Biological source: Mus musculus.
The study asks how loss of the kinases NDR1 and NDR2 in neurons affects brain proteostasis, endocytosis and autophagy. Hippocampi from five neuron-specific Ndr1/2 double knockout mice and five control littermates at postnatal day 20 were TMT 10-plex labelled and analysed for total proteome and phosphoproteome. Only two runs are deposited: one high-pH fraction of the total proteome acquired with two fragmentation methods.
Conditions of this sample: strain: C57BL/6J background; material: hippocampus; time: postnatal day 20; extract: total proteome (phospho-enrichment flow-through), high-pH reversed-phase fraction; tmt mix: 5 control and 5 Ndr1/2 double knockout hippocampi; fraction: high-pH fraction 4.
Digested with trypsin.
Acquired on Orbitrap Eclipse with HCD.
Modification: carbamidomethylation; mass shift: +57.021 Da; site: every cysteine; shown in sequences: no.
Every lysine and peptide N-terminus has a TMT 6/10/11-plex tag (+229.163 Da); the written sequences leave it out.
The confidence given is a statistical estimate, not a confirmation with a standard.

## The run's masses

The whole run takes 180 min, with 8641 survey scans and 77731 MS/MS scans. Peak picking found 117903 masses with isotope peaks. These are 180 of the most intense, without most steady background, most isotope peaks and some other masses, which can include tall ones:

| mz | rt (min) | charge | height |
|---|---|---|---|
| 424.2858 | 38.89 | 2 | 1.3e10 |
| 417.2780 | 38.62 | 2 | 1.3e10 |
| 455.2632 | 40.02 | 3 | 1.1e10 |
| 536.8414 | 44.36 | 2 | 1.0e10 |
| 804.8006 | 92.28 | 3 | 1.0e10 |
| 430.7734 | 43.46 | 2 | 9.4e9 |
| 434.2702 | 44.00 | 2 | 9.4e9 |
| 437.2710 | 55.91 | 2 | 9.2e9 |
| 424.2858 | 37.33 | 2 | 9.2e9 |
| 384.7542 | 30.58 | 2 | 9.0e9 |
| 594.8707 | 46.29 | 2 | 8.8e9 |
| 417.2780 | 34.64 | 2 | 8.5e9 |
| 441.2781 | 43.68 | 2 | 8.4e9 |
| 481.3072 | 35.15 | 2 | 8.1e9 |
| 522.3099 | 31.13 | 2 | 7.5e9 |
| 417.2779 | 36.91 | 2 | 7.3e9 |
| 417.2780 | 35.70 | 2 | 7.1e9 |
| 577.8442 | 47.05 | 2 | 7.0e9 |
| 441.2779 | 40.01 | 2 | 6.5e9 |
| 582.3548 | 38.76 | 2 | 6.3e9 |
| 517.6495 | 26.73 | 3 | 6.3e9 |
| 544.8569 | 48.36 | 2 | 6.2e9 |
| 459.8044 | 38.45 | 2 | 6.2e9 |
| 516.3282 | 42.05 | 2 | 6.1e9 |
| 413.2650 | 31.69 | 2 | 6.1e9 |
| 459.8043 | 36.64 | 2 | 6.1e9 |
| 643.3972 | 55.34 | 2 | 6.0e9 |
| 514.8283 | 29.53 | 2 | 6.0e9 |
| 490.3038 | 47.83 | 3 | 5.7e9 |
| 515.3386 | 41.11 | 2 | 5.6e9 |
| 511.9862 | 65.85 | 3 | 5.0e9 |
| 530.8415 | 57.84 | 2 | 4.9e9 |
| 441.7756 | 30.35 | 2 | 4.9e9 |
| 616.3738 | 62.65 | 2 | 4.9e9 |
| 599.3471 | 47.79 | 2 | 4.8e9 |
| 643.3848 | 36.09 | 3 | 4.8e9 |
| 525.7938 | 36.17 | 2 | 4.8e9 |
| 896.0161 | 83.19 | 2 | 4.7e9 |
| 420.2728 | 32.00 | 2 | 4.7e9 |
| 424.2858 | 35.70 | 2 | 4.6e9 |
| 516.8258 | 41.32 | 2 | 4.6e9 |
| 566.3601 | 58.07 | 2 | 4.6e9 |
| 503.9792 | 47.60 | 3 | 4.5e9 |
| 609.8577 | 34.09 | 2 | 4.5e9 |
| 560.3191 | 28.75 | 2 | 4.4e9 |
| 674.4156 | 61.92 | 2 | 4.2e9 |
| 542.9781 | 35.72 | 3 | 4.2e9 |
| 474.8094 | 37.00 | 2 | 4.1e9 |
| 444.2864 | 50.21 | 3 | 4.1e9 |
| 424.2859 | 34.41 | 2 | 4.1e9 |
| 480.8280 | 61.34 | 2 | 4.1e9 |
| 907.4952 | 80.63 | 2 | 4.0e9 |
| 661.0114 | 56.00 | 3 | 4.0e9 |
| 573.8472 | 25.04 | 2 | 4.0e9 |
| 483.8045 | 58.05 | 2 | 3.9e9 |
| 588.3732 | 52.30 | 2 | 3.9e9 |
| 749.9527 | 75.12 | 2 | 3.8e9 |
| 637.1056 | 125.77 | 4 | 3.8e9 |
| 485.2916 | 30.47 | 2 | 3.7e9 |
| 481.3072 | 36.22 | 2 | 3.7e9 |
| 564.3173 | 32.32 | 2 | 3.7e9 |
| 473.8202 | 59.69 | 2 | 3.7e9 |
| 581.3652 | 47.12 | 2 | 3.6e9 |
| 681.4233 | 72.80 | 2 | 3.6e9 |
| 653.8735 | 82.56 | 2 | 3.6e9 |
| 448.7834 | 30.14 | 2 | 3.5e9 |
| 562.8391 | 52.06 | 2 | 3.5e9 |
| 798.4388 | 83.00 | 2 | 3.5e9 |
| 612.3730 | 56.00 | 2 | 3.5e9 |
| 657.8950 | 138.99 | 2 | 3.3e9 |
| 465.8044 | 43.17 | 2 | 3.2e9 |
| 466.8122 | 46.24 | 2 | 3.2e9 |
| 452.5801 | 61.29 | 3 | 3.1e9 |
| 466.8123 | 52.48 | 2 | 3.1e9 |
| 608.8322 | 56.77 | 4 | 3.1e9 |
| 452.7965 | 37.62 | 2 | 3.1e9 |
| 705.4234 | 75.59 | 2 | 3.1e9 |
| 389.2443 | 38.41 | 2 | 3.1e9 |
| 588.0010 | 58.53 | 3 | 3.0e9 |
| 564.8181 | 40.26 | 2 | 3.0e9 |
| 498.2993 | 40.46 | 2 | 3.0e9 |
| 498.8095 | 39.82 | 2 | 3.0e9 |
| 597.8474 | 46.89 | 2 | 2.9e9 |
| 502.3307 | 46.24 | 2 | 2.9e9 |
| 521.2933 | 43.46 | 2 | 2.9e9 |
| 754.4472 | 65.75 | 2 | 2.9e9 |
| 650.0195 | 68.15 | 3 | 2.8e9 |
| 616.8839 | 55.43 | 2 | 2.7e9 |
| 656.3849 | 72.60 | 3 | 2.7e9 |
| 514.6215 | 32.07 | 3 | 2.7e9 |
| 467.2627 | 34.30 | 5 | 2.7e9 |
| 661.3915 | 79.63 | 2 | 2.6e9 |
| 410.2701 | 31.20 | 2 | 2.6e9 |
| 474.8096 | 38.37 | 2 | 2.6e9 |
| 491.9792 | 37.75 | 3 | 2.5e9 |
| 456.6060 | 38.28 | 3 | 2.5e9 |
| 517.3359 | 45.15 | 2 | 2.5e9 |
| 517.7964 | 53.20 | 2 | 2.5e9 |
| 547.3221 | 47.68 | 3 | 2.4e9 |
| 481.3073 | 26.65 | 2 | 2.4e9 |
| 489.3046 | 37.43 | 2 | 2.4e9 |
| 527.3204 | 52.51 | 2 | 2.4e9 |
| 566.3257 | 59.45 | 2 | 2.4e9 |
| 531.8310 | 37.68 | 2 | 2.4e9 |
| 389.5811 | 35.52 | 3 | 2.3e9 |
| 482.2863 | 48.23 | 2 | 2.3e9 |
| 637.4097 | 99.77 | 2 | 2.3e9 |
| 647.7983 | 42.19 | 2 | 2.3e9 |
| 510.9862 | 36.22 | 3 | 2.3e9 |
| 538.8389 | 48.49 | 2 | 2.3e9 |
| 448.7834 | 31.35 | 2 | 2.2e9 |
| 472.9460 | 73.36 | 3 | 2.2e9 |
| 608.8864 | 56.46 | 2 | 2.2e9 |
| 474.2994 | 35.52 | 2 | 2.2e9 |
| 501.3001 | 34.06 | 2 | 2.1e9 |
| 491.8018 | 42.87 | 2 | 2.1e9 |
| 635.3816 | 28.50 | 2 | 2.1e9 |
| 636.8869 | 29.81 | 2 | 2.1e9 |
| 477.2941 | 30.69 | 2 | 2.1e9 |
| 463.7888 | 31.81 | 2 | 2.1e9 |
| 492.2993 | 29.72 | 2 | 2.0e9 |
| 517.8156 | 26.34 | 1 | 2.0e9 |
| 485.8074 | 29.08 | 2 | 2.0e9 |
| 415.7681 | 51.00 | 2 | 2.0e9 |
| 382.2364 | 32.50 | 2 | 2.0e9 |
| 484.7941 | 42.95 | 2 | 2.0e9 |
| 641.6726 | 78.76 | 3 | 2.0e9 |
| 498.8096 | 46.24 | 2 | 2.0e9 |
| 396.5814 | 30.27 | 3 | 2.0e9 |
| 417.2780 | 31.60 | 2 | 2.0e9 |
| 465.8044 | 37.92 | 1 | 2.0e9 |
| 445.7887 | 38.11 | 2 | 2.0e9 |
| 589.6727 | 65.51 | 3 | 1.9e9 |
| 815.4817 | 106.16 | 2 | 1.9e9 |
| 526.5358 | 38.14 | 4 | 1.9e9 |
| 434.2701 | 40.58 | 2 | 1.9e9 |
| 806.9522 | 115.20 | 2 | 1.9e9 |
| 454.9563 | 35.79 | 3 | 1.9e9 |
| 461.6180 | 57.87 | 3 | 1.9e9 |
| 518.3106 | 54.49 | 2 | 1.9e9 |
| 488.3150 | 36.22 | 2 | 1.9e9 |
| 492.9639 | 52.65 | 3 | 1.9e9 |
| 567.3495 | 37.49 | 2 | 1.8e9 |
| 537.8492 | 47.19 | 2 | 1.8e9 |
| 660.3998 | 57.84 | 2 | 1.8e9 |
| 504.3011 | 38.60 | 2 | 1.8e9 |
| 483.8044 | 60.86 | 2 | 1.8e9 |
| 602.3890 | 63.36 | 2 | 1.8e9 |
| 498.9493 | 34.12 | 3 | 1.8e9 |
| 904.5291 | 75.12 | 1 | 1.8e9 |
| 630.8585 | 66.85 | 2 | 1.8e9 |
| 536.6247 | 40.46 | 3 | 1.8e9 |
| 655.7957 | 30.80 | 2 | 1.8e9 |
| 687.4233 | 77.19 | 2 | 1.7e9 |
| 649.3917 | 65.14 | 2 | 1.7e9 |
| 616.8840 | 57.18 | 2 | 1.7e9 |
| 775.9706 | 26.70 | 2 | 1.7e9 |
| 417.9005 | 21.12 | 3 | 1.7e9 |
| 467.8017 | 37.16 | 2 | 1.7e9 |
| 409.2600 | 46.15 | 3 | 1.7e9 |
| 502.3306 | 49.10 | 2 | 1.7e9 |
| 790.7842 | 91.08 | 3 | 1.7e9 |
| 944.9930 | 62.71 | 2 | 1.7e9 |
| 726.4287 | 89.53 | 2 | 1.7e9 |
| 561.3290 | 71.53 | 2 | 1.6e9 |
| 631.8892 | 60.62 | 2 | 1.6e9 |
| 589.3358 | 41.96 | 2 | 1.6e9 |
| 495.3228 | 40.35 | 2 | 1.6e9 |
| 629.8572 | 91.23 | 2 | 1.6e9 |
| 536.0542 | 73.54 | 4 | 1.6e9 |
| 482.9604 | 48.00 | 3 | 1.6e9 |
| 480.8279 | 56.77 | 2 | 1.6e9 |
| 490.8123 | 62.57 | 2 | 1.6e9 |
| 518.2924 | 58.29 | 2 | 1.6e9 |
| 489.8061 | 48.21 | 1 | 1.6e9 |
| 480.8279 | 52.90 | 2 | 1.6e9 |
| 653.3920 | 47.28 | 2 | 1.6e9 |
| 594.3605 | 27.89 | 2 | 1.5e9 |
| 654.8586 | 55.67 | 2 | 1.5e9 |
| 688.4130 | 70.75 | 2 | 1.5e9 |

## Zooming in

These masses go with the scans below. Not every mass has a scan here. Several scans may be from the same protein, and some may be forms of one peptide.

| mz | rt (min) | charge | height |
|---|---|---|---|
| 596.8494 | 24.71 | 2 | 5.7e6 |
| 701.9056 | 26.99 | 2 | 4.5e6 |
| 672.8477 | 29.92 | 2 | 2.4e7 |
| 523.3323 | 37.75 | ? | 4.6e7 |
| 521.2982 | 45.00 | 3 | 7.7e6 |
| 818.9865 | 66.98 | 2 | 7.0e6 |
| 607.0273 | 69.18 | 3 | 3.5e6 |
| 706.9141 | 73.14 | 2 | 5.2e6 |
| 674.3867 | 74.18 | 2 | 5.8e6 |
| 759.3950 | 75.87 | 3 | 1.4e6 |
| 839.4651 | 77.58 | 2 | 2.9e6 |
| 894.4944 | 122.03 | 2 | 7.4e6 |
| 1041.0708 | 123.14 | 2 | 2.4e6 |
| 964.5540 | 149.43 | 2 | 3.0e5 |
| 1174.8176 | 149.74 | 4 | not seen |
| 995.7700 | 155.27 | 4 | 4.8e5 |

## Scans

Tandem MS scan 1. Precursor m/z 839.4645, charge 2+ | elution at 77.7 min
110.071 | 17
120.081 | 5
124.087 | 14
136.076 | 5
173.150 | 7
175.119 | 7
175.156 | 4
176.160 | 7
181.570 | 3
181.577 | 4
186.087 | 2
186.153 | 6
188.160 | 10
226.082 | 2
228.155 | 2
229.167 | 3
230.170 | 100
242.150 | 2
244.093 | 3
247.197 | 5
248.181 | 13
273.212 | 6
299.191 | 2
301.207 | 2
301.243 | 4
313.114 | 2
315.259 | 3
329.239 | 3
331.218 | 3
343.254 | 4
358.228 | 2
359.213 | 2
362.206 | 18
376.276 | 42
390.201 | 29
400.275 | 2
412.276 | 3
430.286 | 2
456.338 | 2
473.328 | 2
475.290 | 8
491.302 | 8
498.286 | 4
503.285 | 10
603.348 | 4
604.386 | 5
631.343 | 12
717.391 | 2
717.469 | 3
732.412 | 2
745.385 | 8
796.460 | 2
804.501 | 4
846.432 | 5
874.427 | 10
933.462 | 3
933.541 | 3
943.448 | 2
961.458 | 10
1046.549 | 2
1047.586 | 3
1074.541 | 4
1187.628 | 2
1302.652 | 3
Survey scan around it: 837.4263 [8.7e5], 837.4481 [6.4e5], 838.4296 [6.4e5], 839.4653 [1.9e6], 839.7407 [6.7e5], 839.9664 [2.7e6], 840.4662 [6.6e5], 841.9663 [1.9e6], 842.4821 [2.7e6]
Peak labels: 230.170 (intact tag), 362.206 (a1), 376.276 (y1), 390.201 (b1), 475.290 (a2), 491.302 (y2), 503.285 (b2), 603.348 (a3), 604.386 (y3), 631.343 (b3), 717.391 (a4), 717.469 (y4), 745.385 (b4), 804.501 (y5), 846.432 (a5), 874.427 (b5), 933.462 (a6), 933.541 (y6), 943.448 (b6-H2O), 961.458 (b6), 1046.549 (a7), 1047.586 (y7), 1074.541 (b7), 1187.628 (b8), 1302.652 (b9)
Interpretation: CLQNESLIDK (confidence 0.99)
Protein: Protein transport protein Sec16A (Sec16a, E9QAT4)

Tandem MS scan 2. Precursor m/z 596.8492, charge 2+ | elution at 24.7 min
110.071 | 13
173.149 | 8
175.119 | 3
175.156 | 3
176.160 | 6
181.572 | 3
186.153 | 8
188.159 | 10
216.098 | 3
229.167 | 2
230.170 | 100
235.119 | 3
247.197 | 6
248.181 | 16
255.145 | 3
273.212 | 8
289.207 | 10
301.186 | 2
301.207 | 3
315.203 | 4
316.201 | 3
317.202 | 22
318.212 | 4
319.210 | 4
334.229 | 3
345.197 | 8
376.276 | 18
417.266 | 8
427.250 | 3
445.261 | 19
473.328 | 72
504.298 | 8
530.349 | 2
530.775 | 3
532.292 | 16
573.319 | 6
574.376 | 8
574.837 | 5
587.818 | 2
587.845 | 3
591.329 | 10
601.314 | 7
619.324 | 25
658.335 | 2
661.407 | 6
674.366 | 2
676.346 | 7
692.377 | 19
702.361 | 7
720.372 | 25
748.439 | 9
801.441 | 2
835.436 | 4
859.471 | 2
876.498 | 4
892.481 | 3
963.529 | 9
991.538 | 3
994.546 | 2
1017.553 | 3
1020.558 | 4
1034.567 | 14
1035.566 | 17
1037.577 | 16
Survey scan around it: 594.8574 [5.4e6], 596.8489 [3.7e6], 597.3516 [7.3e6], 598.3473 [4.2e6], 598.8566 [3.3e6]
Peak labels: 216.098 (internal QS), 230.170 (intact tag), 289.207 (a1), 317.202 (b1), 376.276 (y1), 417.266 (a2), 427.250 (b2-H2O), 445.261 (b2), 473.328 (y2), 504.298 (a3), 532.292 (b3), 574.376 (y3), 587.845 (precursor-H2O++), 591.329 (a4), 601.314 (b4-H2O), 619.324 (b4), 661.407 (y4), 692.377 (a5), 702.361 (b5-H2O), 720.372 (b5), 748.439 (y5), 859.471 (y6-NH3), 876.498 (y6)
Interpretation: SQSSTPK (confidence 0.99)
Protein: Probable phospholipid-transporting ATPase IIB (Atp9b, P98195)

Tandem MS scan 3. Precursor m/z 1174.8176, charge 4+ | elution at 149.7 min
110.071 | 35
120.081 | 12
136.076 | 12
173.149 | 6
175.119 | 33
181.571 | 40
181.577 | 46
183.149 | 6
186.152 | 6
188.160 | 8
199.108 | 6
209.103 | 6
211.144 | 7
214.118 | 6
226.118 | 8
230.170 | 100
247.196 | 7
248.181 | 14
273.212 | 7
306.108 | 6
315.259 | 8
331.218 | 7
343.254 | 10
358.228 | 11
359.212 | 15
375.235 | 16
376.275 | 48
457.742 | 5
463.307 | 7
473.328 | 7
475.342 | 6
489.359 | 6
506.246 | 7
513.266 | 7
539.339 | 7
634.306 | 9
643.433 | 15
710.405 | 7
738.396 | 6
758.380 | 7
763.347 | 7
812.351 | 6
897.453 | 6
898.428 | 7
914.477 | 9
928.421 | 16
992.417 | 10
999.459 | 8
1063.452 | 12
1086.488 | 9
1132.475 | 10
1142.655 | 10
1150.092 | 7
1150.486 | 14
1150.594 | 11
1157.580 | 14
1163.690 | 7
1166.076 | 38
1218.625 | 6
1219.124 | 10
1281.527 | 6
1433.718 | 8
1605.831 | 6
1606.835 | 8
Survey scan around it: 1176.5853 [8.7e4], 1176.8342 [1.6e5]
Peak labels: none made
Interpretation: not identified
A peptide near this m/z would explain some peaks: EM(ox)QENDASMQNVVFDYLHATAFQGTPLAQAVEGPSENVRR [z=4] - 175.119 (y1), 331.218 (y2), 506.246 (b2), 634.306 (b3), 763.347 (b4), 914.477 (y8), 992.417 (b6), 1063.452 (b7), 1150.486 (b8), 1281.527 (b9)

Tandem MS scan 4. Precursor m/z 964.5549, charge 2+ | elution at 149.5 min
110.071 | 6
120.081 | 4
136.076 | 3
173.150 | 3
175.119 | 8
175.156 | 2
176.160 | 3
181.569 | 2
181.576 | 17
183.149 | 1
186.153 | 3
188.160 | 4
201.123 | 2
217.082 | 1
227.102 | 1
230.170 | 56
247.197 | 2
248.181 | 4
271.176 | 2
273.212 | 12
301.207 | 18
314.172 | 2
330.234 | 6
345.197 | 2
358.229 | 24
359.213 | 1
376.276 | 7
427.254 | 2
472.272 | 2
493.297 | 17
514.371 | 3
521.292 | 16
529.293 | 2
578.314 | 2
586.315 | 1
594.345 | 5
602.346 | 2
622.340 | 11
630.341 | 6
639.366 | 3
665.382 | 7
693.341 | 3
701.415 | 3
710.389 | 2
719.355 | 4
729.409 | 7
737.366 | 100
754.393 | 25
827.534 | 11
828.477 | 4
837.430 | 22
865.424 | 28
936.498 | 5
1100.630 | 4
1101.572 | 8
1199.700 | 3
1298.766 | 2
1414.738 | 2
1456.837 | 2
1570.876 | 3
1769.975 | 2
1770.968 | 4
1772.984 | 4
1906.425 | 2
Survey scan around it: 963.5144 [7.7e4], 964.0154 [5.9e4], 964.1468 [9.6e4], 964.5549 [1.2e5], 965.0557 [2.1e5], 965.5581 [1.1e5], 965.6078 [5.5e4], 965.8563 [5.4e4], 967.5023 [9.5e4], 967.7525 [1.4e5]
Peak labels: 175.119 (y1), 230.170 (intact tag), 271.176 (y2-NH3), 330.234 (a1), 358.229 (b1), 472.272 (b2), 514.371 (y4), 529.293 (b3), 602.346 (a4), 630.341 (b4), 701.415 (a5), 729.409 (b5), 827.534 (y7), 828.477 (b6), 1100.630 (y10), 1101.572 (b9), 1199.700 (y11), 1298.766 (y12), 1414.738 (b12), 1456.837 (y14), 1570.876 (y15)
Interpretation: QNGTVVGTDIAELLLR (confidence 0.99)
Protein: Protein transport protein Sec16A (Sec16a, E9QAT4)

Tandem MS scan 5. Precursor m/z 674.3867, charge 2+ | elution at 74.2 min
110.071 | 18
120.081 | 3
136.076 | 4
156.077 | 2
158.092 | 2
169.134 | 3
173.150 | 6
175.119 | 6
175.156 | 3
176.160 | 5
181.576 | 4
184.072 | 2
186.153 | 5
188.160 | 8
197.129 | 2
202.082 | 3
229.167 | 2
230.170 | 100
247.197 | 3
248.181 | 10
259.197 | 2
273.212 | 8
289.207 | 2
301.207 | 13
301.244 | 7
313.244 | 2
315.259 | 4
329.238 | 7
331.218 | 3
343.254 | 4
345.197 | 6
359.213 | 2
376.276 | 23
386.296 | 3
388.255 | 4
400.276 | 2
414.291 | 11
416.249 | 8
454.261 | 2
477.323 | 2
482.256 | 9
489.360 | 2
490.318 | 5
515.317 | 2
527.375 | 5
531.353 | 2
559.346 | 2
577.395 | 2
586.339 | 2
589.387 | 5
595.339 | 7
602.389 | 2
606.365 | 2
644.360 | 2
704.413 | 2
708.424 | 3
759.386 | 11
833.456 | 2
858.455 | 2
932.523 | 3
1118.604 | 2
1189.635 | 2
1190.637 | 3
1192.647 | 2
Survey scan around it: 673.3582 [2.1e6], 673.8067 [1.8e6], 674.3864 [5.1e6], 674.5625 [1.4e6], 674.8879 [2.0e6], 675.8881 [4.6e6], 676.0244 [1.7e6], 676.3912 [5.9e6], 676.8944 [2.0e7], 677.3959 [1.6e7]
Peak labels: 230.170 (intact tag), 376.276 (y1), 388.255 (a1), 416.249 (b1), 490.318 (y2), 515.317 (b2), 589.387 (y3), 644.360 (b3), 704.413 (y4), 759.386 (b4), 833.456 (y5), 858.455 (b5), 932.523 (y6)
Interpretation: WVEDVNK (confidence 0.99)
Protein: Isoform 9 of Disintegrin and metalloproteinase domain-containing protein 22 (Adam22, Q9R1V6-11) (or a close relative)

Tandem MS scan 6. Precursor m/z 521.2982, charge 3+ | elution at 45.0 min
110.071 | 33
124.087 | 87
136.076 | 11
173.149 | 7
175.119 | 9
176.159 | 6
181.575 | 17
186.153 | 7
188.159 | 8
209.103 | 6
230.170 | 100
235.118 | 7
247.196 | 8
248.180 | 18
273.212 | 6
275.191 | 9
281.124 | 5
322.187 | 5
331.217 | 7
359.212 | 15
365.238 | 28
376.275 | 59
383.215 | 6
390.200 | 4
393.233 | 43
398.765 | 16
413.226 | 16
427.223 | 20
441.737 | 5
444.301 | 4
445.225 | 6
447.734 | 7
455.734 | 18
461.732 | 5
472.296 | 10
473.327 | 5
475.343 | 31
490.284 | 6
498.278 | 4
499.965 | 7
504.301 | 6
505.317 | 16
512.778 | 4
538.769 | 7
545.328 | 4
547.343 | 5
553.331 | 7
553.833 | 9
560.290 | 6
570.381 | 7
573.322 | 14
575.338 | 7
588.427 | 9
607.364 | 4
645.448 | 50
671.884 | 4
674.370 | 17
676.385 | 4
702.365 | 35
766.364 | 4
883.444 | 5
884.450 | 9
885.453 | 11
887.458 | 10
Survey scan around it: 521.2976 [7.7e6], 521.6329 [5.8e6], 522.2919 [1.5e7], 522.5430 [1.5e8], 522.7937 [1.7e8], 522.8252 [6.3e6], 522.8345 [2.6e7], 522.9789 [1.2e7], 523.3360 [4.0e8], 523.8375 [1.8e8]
Peak labels: none made
Interpretation: no reliable match

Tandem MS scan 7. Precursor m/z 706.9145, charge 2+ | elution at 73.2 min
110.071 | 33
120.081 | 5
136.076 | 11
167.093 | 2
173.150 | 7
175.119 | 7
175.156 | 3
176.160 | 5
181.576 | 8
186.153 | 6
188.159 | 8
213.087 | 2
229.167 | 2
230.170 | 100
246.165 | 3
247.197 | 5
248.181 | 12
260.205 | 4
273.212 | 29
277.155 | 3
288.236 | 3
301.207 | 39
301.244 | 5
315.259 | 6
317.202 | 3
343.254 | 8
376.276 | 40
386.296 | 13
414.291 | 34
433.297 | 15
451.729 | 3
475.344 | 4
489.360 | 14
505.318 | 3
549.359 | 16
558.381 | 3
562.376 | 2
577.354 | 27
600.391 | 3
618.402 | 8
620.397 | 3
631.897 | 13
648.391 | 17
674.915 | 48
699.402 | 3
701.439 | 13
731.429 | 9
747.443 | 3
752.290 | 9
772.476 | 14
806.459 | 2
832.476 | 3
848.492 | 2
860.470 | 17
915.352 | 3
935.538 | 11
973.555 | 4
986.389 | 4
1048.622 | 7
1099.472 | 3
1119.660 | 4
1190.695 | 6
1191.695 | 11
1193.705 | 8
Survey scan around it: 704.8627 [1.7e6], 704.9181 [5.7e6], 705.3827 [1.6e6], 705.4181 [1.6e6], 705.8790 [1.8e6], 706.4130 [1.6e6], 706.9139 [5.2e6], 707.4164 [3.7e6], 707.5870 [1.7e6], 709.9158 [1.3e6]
Peak labels: 136.076 (immonium Y), 230.170 (intact tag), 273.212 (a1), 301.207 (b1), 376.276 (y1), 386.296 (a2), 414.291 (b2), 489.360 (y2), 549.359 (a3), 577.354 (b3), 600.391 (y3-H2O), 618.402 (y3), 620.397 (a4), 648.391 (b4), 674.915 (precursor-CH4SO++), 701.439 (y4-CH4SO), 731.429 (b5-CH4SO), 772.476 (y5-CH4SO), 860.470 (b6-CH4SO), 935.538 (y6-CH4SO), 973.555 (b7-CH4SO), 1048.622 (y7-CH4SO)
Interpretation: ALYAM(ox)EIK (confidence 0.99)
Protein: Palmdelphin (Palmd, Q9JHU2)

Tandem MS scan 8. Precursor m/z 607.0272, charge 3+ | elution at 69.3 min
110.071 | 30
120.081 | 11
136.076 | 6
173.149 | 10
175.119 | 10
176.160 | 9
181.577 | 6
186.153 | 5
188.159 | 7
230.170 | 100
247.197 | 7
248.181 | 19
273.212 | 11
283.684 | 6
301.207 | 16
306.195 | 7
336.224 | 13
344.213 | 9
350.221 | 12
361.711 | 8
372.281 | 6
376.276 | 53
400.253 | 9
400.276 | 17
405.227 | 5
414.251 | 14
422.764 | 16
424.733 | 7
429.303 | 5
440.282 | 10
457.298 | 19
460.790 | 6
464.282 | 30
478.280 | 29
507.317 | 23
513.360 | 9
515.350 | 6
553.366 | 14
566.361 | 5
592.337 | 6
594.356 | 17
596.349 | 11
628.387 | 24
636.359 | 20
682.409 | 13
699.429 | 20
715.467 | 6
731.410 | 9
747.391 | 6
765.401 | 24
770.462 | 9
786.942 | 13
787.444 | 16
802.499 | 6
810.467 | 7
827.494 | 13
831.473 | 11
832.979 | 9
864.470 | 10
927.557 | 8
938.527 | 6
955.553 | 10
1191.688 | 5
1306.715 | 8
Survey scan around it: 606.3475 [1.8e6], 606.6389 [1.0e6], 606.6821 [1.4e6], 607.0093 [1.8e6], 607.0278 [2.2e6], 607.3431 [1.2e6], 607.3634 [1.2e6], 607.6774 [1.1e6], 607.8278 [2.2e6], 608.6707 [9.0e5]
Peak labels: 230.170 (intact tag), 273.212 (a1), 301.207 (b1), 372.281 (a2), 376.276 (y1), 400.276 (b2), 460.790 (y6++), 513.360 (b3), 515.350 (y2-NH3), 596.349 (y9++), 628.387 (b4), 699.429 (b5), 715.467 (y4-NH3), 770.462 (b6), 802.499 (y5-NH3), 1191.688 (y9), 1306.715 (y10)
Interpretation: AVIDAAETSSLRK (confidence 0.99)
Protein: E3 ubiquitin/ISG15 ligase TRIM25 (Trim25, Q61510)

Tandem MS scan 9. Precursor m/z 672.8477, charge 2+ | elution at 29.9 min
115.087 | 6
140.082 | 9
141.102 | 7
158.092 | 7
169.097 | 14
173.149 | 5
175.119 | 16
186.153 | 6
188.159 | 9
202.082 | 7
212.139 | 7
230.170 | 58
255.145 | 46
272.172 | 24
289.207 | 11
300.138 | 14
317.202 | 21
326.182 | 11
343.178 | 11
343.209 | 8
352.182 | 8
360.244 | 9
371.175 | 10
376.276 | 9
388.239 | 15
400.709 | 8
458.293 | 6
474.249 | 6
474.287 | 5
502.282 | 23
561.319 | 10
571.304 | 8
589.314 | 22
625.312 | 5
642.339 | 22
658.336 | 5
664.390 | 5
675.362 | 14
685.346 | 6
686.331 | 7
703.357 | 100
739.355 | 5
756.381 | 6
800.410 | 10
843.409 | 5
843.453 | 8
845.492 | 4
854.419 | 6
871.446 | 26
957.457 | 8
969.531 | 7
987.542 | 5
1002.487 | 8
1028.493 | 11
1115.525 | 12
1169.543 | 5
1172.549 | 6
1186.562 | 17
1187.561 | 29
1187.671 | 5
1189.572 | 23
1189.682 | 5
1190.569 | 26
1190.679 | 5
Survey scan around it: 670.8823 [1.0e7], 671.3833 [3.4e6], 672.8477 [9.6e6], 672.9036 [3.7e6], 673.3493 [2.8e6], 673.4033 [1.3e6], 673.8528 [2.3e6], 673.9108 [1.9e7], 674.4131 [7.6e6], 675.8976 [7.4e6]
Peak labels: 141.102 (internal PA-CO), 158.092 (y1-NH3), 169.097 (internal PA), 175.119 (y1), 202.082 (internal NS), 230.170 (intact tag), 255.145 (y2-NH3), 272.172 (y2), 289.207 (a1), 300.138 (internal PAM), 317.202 (b1), 326.182 (y3-NH3), 343.209 (y3), 360.244 (a2), 371.175 (internal PAMA), 388.239 (b2), 474.249 (y4), 474.287 (a3), 502.282 (b3), 561.319 (a4), 571.304 (b4-H2O), 589.314 (b4), 625.312 (y6-NH3), 642.339 (y6), 675.362 (a5), 685.346 (b5-H2O), 686.331 (b5-NH3), 703.357 (b5), 739.355 (y7-NH3), 756.381 (y7), 800.410 (b6), 843.409 (y8), 843.453 (a7), 854.419 (b7-NH3), 871.446 (b7), 957.457 (y9), 1002.487 (b8), 1028.493 (y10)
Interpretation: SANSNPAMAPR (confidence 0.99)
Protein: Somatostatin (Sst, P60041)

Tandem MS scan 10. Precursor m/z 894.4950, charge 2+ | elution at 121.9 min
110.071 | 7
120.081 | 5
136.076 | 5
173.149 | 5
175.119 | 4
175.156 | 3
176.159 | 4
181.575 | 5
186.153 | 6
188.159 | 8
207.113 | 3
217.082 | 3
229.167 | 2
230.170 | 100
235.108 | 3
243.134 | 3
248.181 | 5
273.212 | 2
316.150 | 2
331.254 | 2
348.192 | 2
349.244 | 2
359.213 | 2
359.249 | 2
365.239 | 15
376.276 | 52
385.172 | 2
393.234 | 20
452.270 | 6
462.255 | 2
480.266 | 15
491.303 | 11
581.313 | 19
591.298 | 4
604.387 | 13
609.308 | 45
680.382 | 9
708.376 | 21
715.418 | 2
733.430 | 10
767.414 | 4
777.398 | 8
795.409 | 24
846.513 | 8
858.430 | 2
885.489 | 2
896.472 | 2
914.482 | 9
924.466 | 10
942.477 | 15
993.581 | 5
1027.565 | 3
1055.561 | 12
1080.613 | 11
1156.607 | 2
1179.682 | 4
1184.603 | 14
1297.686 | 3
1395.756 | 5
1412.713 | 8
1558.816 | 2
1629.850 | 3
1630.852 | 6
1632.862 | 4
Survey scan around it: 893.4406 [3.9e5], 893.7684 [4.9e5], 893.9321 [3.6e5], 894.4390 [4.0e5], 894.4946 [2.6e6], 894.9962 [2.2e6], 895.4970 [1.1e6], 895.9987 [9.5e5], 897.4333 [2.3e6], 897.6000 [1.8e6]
Peak labels: 120.081 (immonium F), 136.076 (immonium Y), 207.113 (internal SF-CO), 217.082 (internal SE), 230.170 (intact tag), 235.108 (internal SF), 243.134 (internal LE), 316.150 (internal SEV), 348.192 (internal SFL), 359.249 (y1-NH3), 365.239 (a1), 376.276 (y1), 393.234 (b1), 452.270 (a2), 462.255 (b2-H2O), 480.266 (b2), 491.303 (y2), 581.313 (a3), 591.298 (b3-H2O), 604.387 (y3), 609.308 (b3), 680.382 (a4), 708.376 (b4), 715.418 (y4-H2O), 733.430 (y4), 767.414 (a5), 777.398 (b5-H2O), 795.409 (b5), 846.513 (y5), 885.489 (precursor-H2O++), 914.482 (a6), 924.466 (b6-H2O), 942.477 (b6), 993.581 (y6), 1027.565 (a7), 1055.561 (b7), 1080.613 (y7), 1156.607 (a8), 1179.682 (y8), 1184.603 (b8), 1297.686 (b9), 1395.756 (y10), 1412.713 (b10)
Interpretation: YSEVSFLELDK (confidence 0.99)
Protein: Nuclear receptor-binding protein 2 (Nrbp2, Q91V36)

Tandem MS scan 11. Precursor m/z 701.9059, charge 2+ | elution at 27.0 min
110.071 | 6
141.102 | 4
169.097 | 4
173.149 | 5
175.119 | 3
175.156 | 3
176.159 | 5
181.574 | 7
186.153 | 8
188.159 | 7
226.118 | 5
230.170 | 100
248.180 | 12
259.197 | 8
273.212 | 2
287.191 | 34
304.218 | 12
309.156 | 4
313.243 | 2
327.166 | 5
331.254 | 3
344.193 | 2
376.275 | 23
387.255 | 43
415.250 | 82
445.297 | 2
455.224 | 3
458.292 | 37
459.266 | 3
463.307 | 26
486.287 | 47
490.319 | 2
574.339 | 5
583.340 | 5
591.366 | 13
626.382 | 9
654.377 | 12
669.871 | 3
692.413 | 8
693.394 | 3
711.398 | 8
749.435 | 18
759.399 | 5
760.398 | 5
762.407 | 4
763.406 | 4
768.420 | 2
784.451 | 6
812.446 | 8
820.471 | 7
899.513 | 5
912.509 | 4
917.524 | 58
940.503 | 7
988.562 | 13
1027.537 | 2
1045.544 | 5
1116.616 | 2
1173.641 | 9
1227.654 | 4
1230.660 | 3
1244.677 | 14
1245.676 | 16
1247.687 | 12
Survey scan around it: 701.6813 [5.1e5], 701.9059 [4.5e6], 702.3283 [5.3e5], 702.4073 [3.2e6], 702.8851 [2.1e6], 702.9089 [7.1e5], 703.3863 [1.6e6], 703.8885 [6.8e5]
Peak labels: 141.102 (internal AP-CO), 169.097 (internal AP), 226.118 (internal PAG), 230.170 (intact tag), 259.197 (a1), 287.191 (b1), 327.166 (internal PAGT), 376.275 (y1), 387.255 (a2), 415.250 (b2), 445.297 (y2-H2O), 455.224 (internal PAGTQ), 458.292 (a3), 459.266 (y7++), 463.307 (y2), 486.287 (b3), 574.339 (y3-NH3), 583.340 (b4), 591.366 (y3), 626.382 (a5), 654.377 (b5), 692.413 (y4), 693.394 (precursor-NH3++), 711.398 (b6), 749.435 (y5), 784.451 (a7), 812.446 (b7), 820.471 (y6), 899.513 (y7-H2O), 912.509 (a8), 917.524 (y7), 940.503 (b8), 988.562 (y8), 1027.537 (b9), 1116.616 (y9)
Interpretation: GQAPAGTQSK (confidence 0.99)
Protein: Protein transport protein Sec16A (Sec16a, E9QAT4)

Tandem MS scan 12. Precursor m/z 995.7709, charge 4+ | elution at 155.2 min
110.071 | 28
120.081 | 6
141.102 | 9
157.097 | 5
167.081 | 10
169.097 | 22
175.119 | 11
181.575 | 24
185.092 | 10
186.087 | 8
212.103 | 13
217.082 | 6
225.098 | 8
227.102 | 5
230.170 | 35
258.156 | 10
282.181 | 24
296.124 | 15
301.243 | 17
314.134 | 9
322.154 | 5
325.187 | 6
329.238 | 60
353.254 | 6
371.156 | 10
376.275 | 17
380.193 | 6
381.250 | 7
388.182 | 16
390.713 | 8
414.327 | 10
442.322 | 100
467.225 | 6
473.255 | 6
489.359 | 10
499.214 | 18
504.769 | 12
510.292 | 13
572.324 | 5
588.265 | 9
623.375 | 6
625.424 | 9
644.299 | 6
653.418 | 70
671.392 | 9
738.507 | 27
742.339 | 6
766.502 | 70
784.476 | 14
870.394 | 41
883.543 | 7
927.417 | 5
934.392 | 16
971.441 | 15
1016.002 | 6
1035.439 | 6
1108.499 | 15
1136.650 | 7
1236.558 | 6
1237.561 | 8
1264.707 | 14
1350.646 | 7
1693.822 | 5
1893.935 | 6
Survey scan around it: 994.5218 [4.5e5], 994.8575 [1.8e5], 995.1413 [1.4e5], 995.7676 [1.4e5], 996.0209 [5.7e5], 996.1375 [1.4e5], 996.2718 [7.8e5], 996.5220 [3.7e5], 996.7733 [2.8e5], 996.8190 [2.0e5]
Peak labels: 110.071 (immonium H), 141.102 (internal PA-CO), 157.097 (internal PS-CO), 167.081 (internal PS-H2O), 169.097 (internal PA), 175.119 (y1), 185.092 (internal PS), 186.087 (internal GQ), 212.103 (internal PN), 217.082 (internal SE), 225.098 (internal HS), 227.102 (internal PE), 230.170 (intact tag), 258.156 (y2-CH4SO), 282.181 (internal PAL), 296.124 (internal PSE-H2O), 301.243 (a1), 314.134 (internal PSE), 322.154 (y2), 325.187 (internal IPN), 329.238 (b1), 371.156 (internal PSEG), 380.193 (internal EIH), 381.250 (internal PALV), 414.327 (a2), 442.322 (b2), 467.225 (internal EIHS), 499.214 (internal PSEGQ), 510.292 (internal PALVE), 623.375 (internal PALVEI), 625.424 (a4), 644.299 (y5-CH4SO), 653.418 (b4), 738.507 (a5), 766.502 (b5), 870.394 (y14-NH3++), 934.392 (y7), 971.441 (y8-CH4SO), 1035.439 (y8), 1108.499 (y9-CH4SO), 1136.650 (b9), 1236.558 (y10-CH4SO), 1237.561 (y10-CH4SO iso1), 1264.707 (b10)
Interpretation: VIPNLPSEGQPALVEIHSLETLLQHTPEQEEM(ox)R (confidence 0.90)
Protein: Protein transport protein Sec16A (Sec16a, E9QAT4)

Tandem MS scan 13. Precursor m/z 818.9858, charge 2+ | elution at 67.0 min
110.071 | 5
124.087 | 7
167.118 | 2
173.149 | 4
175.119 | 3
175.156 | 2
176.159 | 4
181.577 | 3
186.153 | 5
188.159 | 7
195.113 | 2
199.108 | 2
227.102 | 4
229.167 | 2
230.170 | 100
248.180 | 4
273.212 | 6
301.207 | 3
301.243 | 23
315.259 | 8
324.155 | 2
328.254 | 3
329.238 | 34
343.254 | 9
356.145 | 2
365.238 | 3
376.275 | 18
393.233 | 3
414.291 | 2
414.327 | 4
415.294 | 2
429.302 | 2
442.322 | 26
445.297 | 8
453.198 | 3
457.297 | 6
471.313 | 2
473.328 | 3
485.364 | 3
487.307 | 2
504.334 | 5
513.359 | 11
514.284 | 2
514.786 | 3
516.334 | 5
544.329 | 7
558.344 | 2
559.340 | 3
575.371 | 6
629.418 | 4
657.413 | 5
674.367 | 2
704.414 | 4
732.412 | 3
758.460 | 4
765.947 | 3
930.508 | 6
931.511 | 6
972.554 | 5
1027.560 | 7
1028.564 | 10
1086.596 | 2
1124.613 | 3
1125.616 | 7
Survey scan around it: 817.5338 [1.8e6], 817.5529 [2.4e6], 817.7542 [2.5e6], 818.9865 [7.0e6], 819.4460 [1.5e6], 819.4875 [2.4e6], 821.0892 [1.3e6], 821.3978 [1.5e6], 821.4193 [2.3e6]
Peak labels: 230.170 (intact tag), 301.243 (a1), 324.155 (internal PPE), 329.238 (b1), 356.145 (internal PEE), 376.275 (y1), 414.327 (a2), 442.322 (b2), 453.198 (internal PPEE), 485.364 (a3), 487.307 (y2-NH3), 504.334 (y2), 513.359 (b3), 514.284 (y7++), 558.344 (y3-NH3), 575.371 (y3), 704.414 (y4), 930.508 (y6), 931.511 (y6 iso1), 1027.560 (y7), 1124.613 (y8)
Interpretation: VLAPPPEEAQK (confidence 0.99)
Protein: Nuclear receptor-binding protein 2 (Nrbp2, Q91V36)

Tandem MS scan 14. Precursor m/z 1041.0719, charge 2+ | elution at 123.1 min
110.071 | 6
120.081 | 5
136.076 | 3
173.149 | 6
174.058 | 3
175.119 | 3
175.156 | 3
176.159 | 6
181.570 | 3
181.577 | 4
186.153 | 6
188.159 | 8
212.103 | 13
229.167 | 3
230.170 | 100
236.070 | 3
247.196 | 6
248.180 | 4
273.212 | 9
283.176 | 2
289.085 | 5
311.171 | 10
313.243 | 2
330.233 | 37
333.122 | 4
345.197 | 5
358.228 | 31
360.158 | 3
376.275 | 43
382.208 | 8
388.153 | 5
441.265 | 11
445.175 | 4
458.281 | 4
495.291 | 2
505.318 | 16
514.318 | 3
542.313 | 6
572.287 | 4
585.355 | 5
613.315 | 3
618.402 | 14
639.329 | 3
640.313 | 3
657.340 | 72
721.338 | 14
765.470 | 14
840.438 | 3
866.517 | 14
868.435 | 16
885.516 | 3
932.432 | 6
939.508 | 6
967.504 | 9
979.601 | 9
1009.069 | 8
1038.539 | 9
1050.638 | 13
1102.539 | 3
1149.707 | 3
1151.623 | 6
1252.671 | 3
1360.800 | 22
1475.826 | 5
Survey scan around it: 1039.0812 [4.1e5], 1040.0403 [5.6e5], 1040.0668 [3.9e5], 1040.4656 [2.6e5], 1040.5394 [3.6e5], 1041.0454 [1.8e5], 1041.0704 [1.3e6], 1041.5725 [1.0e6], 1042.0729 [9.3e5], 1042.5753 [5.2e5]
Peak labels: 120.081 (immonium F), 230.170 (intact tag), 311.171 (internal PNV), 330.233 (a1), 358.228 (b1), 376.275 (y1), 382.208 (internal PNVA), 441.265 (b2-CH4SO), 495.291 (internal PNVAL), 505.318 (y2), 542.313 (b3-CH4SO), 618.402 (y3), 657.340 (b4-CH4SO), 721.338 (b4), 765.470 (y4), 866.517 (y5), 868.435 (b6-CH4SO), 932.432 (b6), 967.504 (b7-CH4SO), 979.601 (y6), 1009.069 (precursor-CH4SO++), 1038.539 (b8-CH4SO), 1050.638 (y7), 1102.539 (b8), 1149.707 (y8), 1151.623 (b9-CH4SO), 1252.671 (b10-CH4SO), 1360.800 (y10), 1475.826 (y11)
Interpretation: QM(ox)TDPNVALTFLEK (confidence 0.98)
Protein: 26S proteasome non-ATPase regulatory subunit 13 (Psmd13, Q9WVJ2)

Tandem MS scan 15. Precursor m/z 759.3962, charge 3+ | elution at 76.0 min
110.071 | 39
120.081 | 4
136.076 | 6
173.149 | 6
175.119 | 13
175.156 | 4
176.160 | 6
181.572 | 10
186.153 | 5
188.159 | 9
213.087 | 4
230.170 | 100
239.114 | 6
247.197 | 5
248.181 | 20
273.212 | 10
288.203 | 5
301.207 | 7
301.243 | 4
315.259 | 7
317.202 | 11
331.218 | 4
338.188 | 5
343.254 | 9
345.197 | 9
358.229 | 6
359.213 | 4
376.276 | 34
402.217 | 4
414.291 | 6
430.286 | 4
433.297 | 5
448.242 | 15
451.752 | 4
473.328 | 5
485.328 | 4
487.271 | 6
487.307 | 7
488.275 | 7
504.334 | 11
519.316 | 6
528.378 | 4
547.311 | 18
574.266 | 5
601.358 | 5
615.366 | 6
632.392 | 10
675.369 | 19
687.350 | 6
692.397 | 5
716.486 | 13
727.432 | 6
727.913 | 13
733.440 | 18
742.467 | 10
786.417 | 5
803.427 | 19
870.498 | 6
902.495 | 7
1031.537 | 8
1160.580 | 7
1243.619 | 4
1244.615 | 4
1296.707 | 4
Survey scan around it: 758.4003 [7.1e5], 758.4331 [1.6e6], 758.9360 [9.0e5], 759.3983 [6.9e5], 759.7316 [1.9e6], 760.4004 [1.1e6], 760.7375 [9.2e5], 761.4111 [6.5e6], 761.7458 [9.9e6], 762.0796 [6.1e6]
Peak labels: 110.071 (immonium H), 230.170 (intact tag), 317.202 (b1), 376.276 (y1), 448.242 (b2), 487.307 (y2-NH3), 504.334 (y2), 519.316 (a3), 547.311 (b3), 615.366 (y3-NH3), 632.392 (y3), 675.369 (b4), 733.440 (y4), 803.427 (b5), 870.498 (y5), 902.495 (b6), 1031.537 (b7), 1160.580 (b8), 1243.619 (b9-CH4SO), 1244.615 (b9-CH4SO iso1)
Interpretation: SMVQQVEEM(ox)VHTQQK (confidence 0.99)
Protein: Palmdelphin (Palmd, Q9JHU2)

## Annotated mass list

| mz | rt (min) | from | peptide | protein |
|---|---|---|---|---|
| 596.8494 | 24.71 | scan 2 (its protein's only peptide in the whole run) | SQSSTPK | Atp9b (rests on one peptide) |
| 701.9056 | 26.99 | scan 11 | GQAPAGTQSK | Sec16a |
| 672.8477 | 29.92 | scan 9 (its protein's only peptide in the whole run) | SANSNPAMAPR | Sst (rests on one peptide) |
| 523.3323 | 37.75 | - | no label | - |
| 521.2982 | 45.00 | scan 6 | no label | - |
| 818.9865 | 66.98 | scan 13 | VLAPPPEEAQK | Nrbp2 |
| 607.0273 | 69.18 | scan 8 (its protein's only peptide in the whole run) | AVIDAAETSSLRK | Trim25 (rests on one peptide) |
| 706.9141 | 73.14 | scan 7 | ALYAM(ox)EIK | Palmd |
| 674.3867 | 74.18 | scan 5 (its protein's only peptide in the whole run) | WVEDVNK | Adam22 (or a close relative) (rests on one peptide) |
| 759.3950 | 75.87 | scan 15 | SMVQQVEEM(ox)VHTQQK | Palmd |
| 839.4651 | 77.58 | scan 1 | CLQNESLIDK | Sec16a |
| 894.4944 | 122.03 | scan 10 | YSEVSFLELDK | Nrbp2 |
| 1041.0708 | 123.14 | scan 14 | QM(ox)TDPNVALTFLEK | Psmd13 |
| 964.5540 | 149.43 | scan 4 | QNGTVVGTDIAELLLR | Sec16a |
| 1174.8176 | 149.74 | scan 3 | no label | - |
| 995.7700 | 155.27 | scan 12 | VIPNLPSEGQPALVEIHSLETLLQHTPEQEEM(ox)R | Sec16a |

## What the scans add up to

- Scans 1, 4, 11 and 12: 4 peptides of Protein transport protein Sec16A (Sec16a, E9QAT4). These scans cover residues 1478-1510, 1537-1546, 1562-1577 and 2267-2276 of its 2357 residues.
- Scans 7 and 15: 2 peptides of Palmdelphin (Palmd, Q9JHU2). These scans cover residues 171-178 and 331-345 of its 551 residues.
- Scans 10 and 13: 2 peptides of Nuclear receptor-binding protein 2 (Nrbp2, Q91V36). These scans cover residues 358-368 and 394-404 of its 499 residues.